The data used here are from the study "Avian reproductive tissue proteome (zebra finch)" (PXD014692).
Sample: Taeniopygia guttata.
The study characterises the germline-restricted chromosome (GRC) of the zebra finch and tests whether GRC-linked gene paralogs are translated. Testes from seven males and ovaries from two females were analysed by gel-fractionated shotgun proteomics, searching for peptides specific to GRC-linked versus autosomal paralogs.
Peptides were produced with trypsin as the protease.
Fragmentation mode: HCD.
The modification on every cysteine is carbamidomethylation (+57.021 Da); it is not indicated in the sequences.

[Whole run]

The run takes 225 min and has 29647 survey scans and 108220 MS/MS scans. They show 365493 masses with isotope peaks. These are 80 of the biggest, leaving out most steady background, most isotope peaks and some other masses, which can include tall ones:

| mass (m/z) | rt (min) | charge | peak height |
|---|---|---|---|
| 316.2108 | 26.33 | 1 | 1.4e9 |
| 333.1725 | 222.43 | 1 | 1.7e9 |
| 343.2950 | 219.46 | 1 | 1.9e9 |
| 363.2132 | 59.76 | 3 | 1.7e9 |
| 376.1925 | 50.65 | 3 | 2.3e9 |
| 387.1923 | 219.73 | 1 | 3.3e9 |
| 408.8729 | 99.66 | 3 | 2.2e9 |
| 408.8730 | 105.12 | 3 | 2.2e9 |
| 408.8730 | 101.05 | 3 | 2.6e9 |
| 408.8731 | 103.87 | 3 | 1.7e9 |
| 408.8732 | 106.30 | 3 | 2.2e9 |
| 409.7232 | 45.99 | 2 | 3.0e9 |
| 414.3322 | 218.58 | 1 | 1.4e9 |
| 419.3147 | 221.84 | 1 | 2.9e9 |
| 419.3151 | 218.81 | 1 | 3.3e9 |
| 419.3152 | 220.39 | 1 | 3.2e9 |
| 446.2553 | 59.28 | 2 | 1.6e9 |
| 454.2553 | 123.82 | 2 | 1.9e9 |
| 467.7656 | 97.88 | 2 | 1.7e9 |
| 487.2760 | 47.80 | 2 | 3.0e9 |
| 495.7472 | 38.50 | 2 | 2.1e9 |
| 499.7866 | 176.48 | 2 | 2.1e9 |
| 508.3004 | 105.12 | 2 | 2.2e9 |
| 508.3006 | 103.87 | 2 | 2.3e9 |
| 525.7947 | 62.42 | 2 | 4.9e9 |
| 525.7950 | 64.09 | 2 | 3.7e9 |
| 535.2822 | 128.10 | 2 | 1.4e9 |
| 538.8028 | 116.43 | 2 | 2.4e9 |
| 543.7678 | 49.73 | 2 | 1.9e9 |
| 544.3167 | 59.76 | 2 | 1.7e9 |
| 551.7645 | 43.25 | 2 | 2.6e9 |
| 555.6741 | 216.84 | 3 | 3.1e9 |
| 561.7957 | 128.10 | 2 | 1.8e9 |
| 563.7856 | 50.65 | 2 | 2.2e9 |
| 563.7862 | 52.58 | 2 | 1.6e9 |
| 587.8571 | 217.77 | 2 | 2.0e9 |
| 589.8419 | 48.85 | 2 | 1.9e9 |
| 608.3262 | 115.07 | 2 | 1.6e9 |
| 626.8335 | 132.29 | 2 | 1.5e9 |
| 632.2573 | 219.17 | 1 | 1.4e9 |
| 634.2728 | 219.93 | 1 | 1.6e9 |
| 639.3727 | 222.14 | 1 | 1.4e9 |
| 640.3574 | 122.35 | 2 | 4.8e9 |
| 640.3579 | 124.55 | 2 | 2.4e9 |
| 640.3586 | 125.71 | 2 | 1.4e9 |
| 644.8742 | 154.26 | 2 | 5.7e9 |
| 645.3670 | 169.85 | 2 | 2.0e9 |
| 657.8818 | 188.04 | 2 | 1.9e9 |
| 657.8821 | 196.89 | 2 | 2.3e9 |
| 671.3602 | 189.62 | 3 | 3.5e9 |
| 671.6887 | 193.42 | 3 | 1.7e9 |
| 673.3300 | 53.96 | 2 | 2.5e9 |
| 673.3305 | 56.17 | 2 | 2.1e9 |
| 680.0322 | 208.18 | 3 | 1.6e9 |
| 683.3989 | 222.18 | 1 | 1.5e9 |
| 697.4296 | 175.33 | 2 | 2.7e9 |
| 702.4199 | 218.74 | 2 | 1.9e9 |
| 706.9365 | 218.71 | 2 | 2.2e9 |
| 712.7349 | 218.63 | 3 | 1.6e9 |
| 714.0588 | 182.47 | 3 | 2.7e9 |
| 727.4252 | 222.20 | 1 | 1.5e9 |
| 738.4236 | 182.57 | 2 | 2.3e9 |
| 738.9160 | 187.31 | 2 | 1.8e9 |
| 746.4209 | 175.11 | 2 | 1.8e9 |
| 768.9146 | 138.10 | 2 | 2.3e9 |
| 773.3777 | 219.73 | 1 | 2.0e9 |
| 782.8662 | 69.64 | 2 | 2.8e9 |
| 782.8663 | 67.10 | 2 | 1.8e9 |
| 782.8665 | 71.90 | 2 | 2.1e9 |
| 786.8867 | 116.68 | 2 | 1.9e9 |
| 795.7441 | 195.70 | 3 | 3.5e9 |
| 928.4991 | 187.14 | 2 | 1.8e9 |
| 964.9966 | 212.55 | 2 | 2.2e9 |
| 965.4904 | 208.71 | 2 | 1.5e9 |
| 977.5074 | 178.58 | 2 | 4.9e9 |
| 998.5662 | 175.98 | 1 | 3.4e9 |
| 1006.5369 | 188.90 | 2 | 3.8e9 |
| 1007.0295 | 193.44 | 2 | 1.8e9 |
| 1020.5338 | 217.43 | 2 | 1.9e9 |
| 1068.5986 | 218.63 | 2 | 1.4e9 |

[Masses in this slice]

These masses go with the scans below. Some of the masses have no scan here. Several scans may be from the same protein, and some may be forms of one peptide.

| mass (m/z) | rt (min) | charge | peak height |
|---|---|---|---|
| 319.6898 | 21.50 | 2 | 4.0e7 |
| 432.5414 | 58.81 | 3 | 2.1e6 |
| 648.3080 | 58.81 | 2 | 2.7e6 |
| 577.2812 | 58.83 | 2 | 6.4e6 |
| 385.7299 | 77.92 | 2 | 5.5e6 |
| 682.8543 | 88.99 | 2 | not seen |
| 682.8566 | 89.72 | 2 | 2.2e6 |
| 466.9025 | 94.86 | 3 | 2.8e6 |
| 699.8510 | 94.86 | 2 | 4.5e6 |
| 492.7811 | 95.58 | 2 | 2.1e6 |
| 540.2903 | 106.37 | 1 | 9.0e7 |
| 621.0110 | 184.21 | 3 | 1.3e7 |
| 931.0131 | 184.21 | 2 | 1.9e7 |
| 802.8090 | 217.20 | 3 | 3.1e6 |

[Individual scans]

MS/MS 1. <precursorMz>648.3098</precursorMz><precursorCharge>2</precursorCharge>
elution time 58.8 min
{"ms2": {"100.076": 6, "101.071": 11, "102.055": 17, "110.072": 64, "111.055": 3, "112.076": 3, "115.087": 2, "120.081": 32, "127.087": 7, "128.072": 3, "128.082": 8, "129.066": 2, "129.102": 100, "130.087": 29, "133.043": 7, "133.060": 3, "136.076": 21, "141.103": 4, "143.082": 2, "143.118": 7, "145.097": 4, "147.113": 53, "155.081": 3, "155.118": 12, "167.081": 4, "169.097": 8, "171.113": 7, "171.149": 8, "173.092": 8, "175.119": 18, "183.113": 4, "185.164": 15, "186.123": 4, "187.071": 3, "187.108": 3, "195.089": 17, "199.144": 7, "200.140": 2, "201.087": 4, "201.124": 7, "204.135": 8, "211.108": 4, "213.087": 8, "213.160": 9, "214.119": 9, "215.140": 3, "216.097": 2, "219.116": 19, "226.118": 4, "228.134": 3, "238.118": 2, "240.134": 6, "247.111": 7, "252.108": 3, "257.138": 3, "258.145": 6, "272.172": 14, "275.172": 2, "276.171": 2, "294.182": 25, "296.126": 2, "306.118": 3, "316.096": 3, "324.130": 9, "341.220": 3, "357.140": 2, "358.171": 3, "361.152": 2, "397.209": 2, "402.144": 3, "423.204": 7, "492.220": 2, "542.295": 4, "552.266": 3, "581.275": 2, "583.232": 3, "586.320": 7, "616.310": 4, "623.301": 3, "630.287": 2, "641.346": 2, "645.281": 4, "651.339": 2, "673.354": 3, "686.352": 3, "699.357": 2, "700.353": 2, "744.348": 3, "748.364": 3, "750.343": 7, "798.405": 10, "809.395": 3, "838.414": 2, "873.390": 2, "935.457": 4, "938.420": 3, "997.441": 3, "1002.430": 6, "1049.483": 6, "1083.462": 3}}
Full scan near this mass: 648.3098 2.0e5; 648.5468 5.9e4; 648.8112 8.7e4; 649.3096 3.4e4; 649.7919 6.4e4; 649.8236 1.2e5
Matched peaks:
y1	147.113
y2	294.182
y4	552.266
y5	651.339
y6	798.405
y7	935.457
b2	247.111
b3	361.152
b5	645.281
b6	744.348
b7	873.390
b8	1002.430
y1-H2O	129.102
y1-NH3	130.087
y2-H2O	276.171
b2-CH4SO	183.113
b7-CH4SO	809.395
a2	219.116
precursor-CH4SO 2+	616.310
Imm-E	102.055
Imm-H	110.072
Imm-F	120.081
Top candidate: M[Oxidation]VNHFVEEFK, 99%
Protein: a variant or close relative of Heat shock protein family A (Hsp70) member 8 (HSPA8, H0YQE7)

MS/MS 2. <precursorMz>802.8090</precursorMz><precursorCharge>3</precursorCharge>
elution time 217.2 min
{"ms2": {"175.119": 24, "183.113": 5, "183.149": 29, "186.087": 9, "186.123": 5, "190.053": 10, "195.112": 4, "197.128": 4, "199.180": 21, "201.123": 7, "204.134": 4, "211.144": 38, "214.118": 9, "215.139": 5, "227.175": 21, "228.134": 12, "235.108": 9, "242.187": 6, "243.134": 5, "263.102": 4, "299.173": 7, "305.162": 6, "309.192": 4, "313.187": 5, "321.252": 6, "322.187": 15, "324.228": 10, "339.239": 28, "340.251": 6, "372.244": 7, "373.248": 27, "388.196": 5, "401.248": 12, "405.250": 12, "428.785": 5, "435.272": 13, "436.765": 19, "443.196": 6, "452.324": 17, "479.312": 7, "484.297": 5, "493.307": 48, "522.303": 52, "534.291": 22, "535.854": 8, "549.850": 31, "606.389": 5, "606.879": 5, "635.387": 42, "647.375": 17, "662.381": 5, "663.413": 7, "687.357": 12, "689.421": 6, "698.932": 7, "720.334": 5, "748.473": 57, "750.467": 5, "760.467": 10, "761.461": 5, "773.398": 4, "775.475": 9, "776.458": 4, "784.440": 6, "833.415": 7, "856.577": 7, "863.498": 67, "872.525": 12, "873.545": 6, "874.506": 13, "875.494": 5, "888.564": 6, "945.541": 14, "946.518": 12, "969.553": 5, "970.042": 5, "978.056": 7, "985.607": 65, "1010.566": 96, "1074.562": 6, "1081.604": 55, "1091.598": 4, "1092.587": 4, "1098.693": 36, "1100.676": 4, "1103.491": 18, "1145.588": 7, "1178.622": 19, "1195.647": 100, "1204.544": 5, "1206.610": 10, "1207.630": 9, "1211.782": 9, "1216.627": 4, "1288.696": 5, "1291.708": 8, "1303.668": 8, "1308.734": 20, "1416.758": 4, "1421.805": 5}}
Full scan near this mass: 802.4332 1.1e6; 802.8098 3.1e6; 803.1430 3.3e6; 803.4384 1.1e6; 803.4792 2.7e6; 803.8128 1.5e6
Matched peaks:
y1	175.119
y2	322.187
y3	435.272
y4	522.303
y5	635.387
y6	748.473
y7	863.498
y8	1010.566
y9	1081.604
y10	1195.647
y11	1308.734
y12	1421.805
y17 2+	978.056
b2	211.144
b3	324.228
b4	452.324
b7 2+	372.244
b8 2+	428.785
b9	985.607
b9 2+	493.307
b10	1098.693
b10 2+	549.850
b11	1211.782
b11 2+	606.389
b12 2+	663.413
b13 2+	698.932
y2-NH3	305.162
y5-H2O 2+	309.192
y10-NH3	1178.622
y11-NH3	1291.708
b9-H2O 2+	484.297
a2	183.149
internal-LS-H2O	183.113
internal-NA	186.087
internal-PP	195.112
internal-LL-CO	199.180
internal-LS	201.123
internal-LE-CO	215.139
internal-LL	227.175
internal-LN	228.134
internal-FD-CO	235.108
internal-LK	242.187
internal-LE	243.134
internal-FD	263.102
internal-LNA	299.173
internal-PLK	339.239
internal-PPPL	405.250
internal-PPPLE	534.291
internal-PPPLEL	647.375
Top candidate: IPLKPPPLELLNAFDLLSLFR, 99%
Protein: Nucleoporin NUP42 (NUP42, H0YX13)

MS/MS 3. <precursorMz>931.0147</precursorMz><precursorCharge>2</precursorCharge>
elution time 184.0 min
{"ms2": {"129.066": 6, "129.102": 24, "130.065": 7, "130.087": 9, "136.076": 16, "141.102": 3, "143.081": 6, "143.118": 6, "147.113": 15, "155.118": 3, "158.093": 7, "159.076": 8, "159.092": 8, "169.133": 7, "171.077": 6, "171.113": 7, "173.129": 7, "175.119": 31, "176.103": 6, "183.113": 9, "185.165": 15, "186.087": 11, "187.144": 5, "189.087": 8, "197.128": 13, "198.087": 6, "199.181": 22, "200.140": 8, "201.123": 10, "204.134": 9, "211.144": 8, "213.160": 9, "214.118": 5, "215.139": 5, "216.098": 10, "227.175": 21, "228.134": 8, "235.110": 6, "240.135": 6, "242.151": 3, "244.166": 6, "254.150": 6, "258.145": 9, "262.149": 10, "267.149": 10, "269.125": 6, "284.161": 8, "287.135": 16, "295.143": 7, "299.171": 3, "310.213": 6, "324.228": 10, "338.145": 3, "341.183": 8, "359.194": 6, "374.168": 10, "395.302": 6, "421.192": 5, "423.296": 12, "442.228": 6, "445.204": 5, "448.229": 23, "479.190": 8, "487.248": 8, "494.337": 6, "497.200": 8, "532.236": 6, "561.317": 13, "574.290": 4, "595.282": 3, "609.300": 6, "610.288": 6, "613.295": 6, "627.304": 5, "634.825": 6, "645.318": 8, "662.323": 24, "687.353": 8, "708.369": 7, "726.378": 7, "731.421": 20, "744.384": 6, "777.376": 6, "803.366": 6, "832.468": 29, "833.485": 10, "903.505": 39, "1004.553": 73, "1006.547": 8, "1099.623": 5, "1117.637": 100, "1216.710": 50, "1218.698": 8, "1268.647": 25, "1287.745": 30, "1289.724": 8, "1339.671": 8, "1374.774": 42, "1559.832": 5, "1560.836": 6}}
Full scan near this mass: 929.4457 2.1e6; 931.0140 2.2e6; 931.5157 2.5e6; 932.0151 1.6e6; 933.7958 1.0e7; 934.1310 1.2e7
Matched peaks:
y1	175.119
y2	262.149
y3	448.229
y4	561.317
y6	731.421
y7	832.468
y8	903.505
y9	1004.553
y10	1117.637
y11	1216.710
y12	1287.745
y13	1374.774
y15	1559.832
b2	201.123
b4	359.194
b5	487.248
b6	574.290
b7	645.318
b8	744.384
y1-NH3	158.093
y10-H2O	1099.623
b2-H2O	183.113
b3-H2O	284.161
b4-H2O	341.183
b7-H2O	627.304
b8-H2O	726.378
a2	173.129
internal-AV-CO	143.118
internal-TG	159.076
internal-ST-H2O	171.077
internal-AV	171.113
internal-VL-CO	185.165
internal-GQ	186.087
internal-LT-CO	187.144
internal-ST	189.087
internal-LT-H2O	197.128
internal-QS-H2O	198.087
internal-LI-CO	199.181
internal-VL	213.160
internal-LT	215.139
internal-QS	216.098
internal-LI	227.175
internal-SAV-H2O	240.135
internal-SAV	258.145
internal-TGQ-H2O	269.125
internal-TGQ	287.135
internal-STGQ	374.168
Imm-W	159.092
y15 iso1	1560.836
Top candidate: LSTGQSAVLTATGLIWSR, 99%
Protein: Mitochondrial pyruvate carrier (MPC2, A0A674H5G1)

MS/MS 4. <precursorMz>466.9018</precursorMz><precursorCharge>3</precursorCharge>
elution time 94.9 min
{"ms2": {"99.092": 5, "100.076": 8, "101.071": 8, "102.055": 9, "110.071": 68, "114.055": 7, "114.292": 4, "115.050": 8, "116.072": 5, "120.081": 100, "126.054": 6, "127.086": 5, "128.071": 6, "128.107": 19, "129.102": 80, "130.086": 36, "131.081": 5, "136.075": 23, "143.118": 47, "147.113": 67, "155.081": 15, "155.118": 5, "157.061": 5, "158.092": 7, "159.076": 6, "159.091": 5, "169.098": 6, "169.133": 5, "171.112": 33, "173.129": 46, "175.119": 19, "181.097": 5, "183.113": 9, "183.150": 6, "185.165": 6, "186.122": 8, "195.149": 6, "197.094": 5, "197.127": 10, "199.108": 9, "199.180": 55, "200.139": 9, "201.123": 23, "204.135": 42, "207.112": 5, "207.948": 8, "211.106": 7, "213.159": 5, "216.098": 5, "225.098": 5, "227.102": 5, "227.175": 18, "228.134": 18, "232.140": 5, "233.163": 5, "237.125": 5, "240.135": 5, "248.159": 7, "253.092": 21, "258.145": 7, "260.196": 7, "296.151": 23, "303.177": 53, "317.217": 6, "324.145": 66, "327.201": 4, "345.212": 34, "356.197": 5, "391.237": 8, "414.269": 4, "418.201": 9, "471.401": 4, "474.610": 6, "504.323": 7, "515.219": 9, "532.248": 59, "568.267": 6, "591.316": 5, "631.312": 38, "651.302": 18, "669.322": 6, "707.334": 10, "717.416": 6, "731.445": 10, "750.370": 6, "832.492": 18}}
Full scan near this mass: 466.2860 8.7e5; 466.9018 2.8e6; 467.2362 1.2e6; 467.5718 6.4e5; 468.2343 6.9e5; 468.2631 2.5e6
Matched peaks:
y1	175.119
y2	232.140
y3	303.177
y4	418.201
y5	532.248
y6	631.312
b2	324.145
b4	568.267
y1-NH3	158.092
y5-NH3	515.219
b5-H2O	651.302
b6-H2O	750.370
a2	296.151
Imm-H	110.071
Imm-F	120.081
Imm-W	159.091
Top candidate: HWPFTVVNDAGR, 99%
Protein: Heat shock protein family A (Hsp70) member 8 (HSPA8, H0YQE7)

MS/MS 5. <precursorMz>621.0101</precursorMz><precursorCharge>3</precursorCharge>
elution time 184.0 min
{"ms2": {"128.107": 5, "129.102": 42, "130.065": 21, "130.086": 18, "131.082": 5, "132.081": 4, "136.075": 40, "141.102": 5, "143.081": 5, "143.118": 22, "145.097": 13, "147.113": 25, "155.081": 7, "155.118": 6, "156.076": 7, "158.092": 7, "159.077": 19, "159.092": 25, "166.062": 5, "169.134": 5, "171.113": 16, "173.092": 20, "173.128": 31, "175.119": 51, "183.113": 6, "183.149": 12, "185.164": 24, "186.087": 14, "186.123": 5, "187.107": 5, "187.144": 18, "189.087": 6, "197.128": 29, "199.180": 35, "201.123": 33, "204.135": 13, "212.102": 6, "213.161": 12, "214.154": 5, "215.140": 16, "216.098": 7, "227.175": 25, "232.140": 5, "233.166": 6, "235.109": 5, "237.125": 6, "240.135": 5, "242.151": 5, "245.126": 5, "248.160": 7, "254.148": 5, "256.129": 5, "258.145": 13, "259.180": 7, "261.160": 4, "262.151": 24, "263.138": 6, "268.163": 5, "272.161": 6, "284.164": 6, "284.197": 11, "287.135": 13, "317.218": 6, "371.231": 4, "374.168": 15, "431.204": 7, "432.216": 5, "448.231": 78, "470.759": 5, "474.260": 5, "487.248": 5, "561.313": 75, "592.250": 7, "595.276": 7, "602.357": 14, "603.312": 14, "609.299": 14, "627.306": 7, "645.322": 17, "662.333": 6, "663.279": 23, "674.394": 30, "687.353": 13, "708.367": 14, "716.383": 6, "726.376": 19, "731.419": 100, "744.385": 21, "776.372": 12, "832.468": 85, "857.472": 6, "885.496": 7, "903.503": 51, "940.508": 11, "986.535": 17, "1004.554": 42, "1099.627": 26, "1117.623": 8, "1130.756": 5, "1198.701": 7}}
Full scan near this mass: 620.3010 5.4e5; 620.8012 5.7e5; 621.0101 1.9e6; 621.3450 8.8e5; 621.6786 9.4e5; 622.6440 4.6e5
Same neutral mass as scan 3, in a different charge state and at about the same time. The peaks in common include scan 3's y2, y3, y4, y6, y7, y8, y9 and y10.
Matched peaks:
y1	175.119
y2	262.151
y3	448.231
y4	561.313
y5	674.394
y6	731.419
y7	832.468
y8	903.503
y9	1004.554
y10	1117.623
b2	201.123
b5	487.248
b7	645.322
b8	744.385
b9	857.472
y1-NH3	158.092
y2-NH3	245.126
y3-NH3	431.204
y8-H2O	885.496
y9-H2O	986.535
y10-H2O	1099.627
y11-H2O	1198.701
b2-H2O	183.113
b3-H2O	284.164
b7-H2O	627.306
b8-H2O	726.376
b10-H2O	940.508
a2	173.128
internal-TG-CO	131.082
internal-AV-CO	143.118
internal-TA-CO	145.097
internal-TA-H2O	155.081
internal-TG	159.077
internal-AV	171.113
internal-TA	173.092
internal-VL-CO	185.164
internal-GQ	186.087
internal-LT-CO	187.144
internal-ST	189.087
internal-LT-H2O	197.128
internal-LI-CO	199.180
internal-VL	213.161
internal-LT	215.140
internal-QS	216.098
internal-LI	227.175
internal-SAV-H2O	240.135
internal-TGL-H2O	254.148
internal-SAV	258.145
internal-TGL	272.161
internal-AVL	284.197
internal-TGQ	287.135
internal-SAVL	371.231
internal-STGQ	374.168
Imm-W	159.092
Top candidate: LSTGQSAVLTATGLIWSR, 99%
Protein: Mitochondrial pyruvate carrier (MPC2, A0A674H5G1)

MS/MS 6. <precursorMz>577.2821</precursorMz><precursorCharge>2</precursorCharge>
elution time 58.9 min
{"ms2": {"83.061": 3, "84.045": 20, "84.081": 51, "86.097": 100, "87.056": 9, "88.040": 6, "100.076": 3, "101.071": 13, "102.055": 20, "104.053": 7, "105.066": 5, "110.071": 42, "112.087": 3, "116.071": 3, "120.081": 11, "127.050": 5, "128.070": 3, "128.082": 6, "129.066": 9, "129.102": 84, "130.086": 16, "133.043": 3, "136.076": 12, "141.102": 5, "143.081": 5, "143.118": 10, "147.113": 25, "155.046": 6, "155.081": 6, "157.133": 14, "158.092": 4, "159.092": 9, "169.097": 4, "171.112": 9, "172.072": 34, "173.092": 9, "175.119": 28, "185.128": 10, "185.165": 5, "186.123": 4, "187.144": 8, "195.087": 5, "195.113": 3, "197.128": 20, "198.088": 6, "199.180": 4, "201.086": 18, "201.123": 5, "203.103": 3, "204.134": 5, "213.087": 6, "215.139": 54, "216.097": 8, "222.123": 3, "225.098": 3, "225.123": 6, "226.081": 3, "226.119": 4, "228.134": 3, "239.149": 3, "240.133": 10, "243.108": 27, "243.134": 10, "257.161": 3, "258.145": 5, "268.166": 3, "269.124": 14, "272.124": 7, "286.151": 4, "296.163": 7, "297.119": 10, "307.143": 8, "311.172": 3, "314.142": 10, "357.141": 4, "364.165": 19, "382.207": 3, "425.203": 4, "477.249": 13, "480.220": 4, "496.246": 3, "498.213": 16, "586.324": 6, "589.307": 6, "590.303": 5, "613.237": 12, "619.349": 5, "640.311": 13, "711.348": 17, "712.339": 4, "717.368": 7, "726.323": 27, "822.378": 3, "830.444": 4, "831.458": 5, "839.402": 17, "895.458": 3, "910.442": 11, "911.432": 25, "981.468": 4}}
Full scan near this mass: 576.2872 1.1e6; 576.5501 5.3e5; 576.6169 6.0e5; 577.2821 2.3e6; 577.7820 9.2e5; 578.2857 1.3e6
Matched peaks:
y1	147.113
y2	307.143
y3	364.165
y4	477.249
y5	640.311
y6	711.348
y8	911.432
b2	243.134
y1-H2O	129.102
y1-NH3	130.086
y7-H2O	822.378
b2-H2O	225.123
b3-H2O	296.163
b4-H2O	425.203
a1	102.055
a2	215.139
internal-AEA	272.124
Imm-E-H2O	84.045
Imm-K-NH3	84.081
Imm-L/I	86.097
Imm-C(cam)	133.043
Imm-Y	136.076
Top candidate: EIAEAYLGCK, 99%
Protein: a variant or close relative of Heat shock protein family A (Hsp70) member 8 (HSPA8, H0YQE7)

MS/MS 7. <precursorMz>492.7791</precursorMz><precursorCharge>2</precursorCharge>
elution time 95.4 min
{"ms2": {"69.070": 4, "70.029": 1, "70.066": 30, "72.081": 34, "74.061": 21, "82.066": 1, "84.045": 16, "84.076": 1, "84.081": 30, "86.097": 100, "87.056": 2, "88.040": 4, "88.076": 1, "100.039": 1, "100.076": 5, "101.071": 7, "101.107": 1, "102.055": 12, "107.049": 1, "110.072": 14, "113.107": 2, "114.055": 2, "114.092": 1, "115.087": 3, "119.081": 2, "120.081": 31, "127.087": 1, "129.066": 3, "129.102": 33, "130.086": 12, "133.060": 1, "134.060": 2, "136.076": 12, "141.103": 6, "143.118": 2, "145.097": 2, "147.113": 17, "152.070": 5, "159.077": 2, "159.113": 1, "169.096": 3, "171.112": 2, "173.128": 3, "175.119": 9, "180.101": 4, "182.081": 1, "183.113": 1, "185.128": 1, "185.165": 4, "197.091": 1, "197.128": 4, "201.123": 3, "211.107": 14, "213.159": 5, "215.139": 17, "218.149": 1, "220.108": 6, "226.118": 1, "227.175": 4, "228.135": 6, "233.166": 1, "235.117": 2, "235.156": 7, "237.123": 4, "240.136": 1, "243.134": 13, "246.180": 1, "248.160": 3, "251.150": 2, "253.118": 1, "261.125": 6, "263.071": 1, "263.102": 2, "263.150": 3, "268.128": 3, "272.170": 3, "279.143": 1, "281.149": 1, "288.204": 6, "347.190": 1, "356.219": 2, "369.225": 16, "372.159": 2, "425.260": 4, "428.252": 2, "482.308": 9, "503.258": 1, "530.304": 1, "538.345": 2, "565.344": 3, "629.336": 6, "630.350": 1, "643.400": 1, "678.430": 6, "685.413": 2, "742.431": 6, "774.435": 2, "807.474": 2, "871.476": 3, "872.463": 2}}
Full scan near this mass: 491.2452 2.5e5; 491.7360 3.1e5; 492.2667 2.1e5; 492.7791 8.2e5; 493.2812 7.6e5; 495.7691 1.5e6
Matched peaks:
y1	175.119
y2	272.170
y3	369.225
y4	482.308
y5	629.336
y6	742.431
y7	871.476
b2	243.134
b3	356.219
b4	503.258
y5-CH4SO	565.344
y6-CH4SO	678.430
y7-CH4SO	807.474
a2	215.139
Imm-P	70.066
Imm-E-H2O	84.045
Imm-L/I	86.097
Imm-E	102.055
Top candidate: IELM[Oxidation]LPPR, 99%
Protein: Mitochondrial pyruvate carrier (MPC2, A0A674H5G1)

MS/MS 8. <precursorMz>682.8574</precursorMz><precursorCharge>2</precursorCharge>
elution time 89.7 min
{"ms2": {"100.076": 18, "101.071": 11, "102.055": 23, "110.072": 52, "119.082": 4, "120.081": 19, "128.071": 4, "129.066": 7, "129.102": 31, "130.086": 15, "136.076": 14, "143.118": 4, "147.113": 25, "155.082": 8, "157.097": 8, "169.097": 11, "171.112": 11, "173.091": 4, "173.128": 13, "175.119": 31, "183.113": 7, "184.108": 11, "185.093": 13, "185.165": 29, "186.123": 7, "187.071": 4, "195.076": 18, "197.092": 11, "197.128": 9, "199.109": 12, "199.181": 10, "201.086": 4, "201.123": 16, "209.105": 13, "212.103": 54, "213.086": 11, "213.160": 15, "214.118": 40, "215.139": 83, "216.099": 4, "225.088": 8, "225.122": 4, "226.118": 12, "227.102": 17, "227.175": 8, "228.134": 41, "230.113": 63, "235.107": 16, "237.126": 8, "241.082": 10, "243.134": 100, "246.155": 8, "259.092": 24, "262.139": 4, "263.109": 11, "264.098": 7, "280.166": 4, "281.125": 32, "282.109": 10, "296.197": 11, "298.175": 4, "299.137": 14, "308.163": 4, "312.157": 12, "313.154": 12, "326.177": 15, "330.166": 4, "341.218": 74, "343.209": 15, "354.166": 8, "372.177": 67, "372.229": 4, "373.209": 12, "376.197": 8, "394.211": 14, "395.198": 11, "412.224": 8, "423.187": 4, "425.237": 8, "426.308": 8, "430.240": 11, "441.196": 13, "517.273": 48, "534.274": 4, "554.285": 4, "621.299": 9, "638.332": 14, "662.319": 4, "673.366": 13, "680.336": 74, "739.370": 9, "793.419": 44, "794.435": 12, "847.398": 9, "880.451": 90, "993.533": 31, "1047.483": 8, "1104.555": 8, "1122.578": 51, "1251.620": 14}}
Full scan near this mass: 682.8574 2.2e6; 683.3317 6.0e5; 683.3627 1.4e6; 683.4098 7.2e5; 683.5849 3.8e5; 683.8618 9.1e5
Matched peaks:
y1	175.119
y2	246.155
y3	343.209
y4	430.240
y5	517.273
y6	680.336
y7	793.419
y8	880.451
y9	993.533
y10	1122.578
y11	1251.620
b2	243.134
b3	372.177
y6-H2O	662.319
b2-H2O	225.122
b3-H2O	354.166
b5-H2O	554.285
a2	215.139
internal-ELS-H2O	312.157
internal-ELS	330.166
Imm-E	102.055
Imm-Y	136.076
Top candidate: IEELSLYSSPAR, 99%
Protein: MICOS complex subunit (APOO, H0ZA96)

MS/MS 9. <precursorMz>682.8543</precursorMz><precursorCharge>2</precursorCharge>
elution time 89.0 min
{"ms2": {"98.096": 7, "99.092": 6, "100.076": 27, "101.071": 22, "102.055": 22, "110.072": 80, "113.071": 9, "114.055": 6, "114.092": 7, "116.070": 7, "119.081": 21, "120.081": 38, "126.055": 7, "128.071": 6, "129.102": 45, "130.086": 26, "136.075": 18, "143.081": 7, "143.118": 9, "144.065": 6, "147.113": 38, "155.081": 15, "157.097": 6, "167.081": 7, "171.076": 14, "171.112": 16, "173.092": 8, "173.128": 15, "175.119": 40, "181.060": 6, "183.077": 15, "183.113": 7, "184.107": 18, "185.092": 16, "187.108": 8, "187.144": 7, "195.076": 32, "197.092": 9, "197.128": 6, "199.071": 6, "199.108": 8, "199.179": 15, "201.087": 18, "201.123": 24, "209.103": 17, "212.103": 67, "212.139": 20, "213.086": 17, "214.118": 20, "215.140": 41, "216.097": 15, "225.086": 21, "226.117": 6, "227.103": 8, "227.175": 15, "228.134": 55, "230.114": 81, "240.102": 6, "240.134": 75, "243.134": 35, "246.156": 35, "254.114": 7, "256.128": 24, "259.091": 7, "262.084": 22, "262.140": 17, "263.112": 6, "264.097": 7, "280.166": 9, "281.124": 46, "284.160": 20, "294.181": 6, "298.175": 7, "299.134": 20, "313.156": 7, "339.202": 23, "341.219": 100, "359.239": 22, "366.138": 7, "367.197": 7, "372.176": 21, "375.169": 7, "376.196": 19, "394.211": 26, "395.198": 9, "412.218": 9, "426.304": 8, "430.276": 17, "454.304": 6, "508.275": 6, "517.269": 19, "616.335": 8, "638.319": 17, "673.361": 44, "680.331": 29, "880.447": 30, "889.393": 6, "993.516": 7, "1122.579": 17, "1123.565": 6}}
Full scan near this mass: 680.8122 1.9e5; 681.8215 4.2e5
The same precursor as scan 8. Recurring here: scan 8's b2, b3, y1, y2, y5, y6, y8 and y10.
Matched peaks:
y1	175.119
y2	246.156
y5	517.269
y6	680.331
y8	880.447
y10	1122.579
b2	243.134
b3	372.176
a2	215.140
Imm-E	102.055
Imm-Y	136.075
Top candidate: IEELSLYSSPAR, 90%
Protein: MICOS complex subunit (APOO, H0ZA96)

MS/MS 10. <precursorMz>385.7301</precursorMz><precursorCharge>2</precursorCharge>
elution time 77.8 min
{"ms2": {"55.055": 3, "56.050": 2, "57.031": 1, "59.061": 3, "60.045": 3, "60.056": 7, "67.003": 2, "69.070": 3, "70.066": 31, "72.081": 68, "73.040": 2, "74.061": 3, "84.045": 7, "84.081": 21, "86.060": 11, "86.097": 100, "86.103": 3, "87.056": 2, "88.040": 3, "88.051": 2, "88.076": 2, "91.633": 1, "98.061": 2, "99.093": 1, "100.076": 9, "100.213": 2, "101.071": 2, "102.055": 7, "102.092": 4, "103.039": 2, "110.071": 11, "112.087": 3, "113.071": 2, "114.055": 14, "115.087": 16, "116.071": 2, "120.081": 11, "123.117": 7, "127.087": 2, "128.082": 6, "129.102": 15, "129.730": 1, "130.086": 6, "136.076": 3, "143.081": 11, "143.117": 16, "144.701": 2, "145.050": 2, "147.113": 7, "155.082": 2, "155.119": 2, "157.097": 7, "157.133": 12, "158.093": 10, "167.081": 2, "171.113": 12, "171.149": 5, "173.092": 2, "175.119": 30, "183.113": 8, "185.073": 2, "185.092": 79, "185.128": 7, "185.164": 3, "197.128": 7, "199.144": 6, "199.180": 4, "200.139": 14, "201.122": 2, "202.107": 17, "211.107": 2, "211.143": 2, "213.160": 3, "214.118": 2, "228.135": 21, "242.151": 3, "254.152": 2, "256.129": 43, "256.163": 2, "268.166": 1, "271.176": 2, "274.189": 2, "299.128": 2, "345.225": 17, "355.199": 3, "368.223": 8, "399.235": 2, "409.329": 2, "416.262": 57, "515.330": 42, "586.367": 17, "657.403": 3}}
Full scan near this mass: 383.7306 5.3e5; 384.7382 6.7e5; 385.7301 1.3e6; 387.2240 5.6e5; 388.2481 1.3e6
Matched peaks:
y1	175.119
y3	345.225
y4	416.262
y5	515.330
y6	586.367
y7	657.403
b1	114.055
b2	185.092
b3	256.129
b4	355.199
y1-NH3	158.093
y2-NH3	271.176
y4-NH3	399.235
b2-H2O	167.081
a1	86.060
a2	157.097
a3	228.135
internal-AA-CO	115.087
internal-AA	143.081
internal-AV-CO	143.117
internal-AV	171.113
internal-AAV	242.151
Imm-V	72.081
Imm-L/I	86.097
Imm-R-NH3	112.087
Top candidate: [Acetyl]-AAAVAGLR, 99%
Protein: Mitochondrial pyruvate carrier (MPC2, A0A674H5G1)

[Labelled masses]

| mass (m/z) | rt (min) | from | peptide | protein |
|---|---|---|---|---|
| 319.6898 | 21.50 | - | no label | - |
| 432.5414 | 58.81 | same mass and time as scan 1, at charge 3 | M[Oxidation]VNHFVEEFK | a variant or close relative of HSPA8 |
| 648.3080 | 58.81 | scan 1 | M[Oxidation]VNHFVEEFK | a variant or close relative of HSPA8 |
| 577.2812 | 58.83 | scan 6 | EIAEAYLGCK | a variant or close relative of HSPA8 |
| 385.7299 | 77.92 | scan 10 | [Acetyl]-AAAVAGLR | MPC2 |
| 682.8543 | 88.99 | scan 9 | IEELSLYSSPAR | APOO |
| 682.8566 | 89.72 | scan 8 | IEELSLYSSPAR | APOO |
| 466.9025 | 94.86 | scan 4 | HWPFTVVNDAGR | HSPA8 |
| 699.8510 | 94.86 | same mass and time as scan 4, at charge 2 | HWPFTVVNDAGR | HSPA8 |
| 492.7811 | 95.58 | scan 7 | IELM[Oxidation]LPPR | MPC2 |
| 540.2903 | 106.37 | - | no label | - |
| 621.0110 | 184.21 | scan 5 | LSTGQSAVLTATGLIWSR | MPC2 |
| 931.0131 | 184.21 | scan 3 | LSTGQSAVLTATGLIWSR | MPC2 |
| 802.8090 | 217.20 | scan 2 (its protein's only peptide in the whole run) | IPLKPPPLELLNAFDLLSLFR | NUP42 (rests on one peptide) |

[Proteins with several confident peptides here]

- Scans 1, 4 and 6: 3 peptides of Heat shock protein family A (Hsp70) member 8 (HSPA8, H0YQE7) or of its close relatives.
- Scans 3, 5, 7 and 10: 3 peptides of Mitochondrial pyruvate carrier (MPC2, A0A674H5G1). These scans cover residues 2-9, 19-26 and 62-79 of its 156 residues.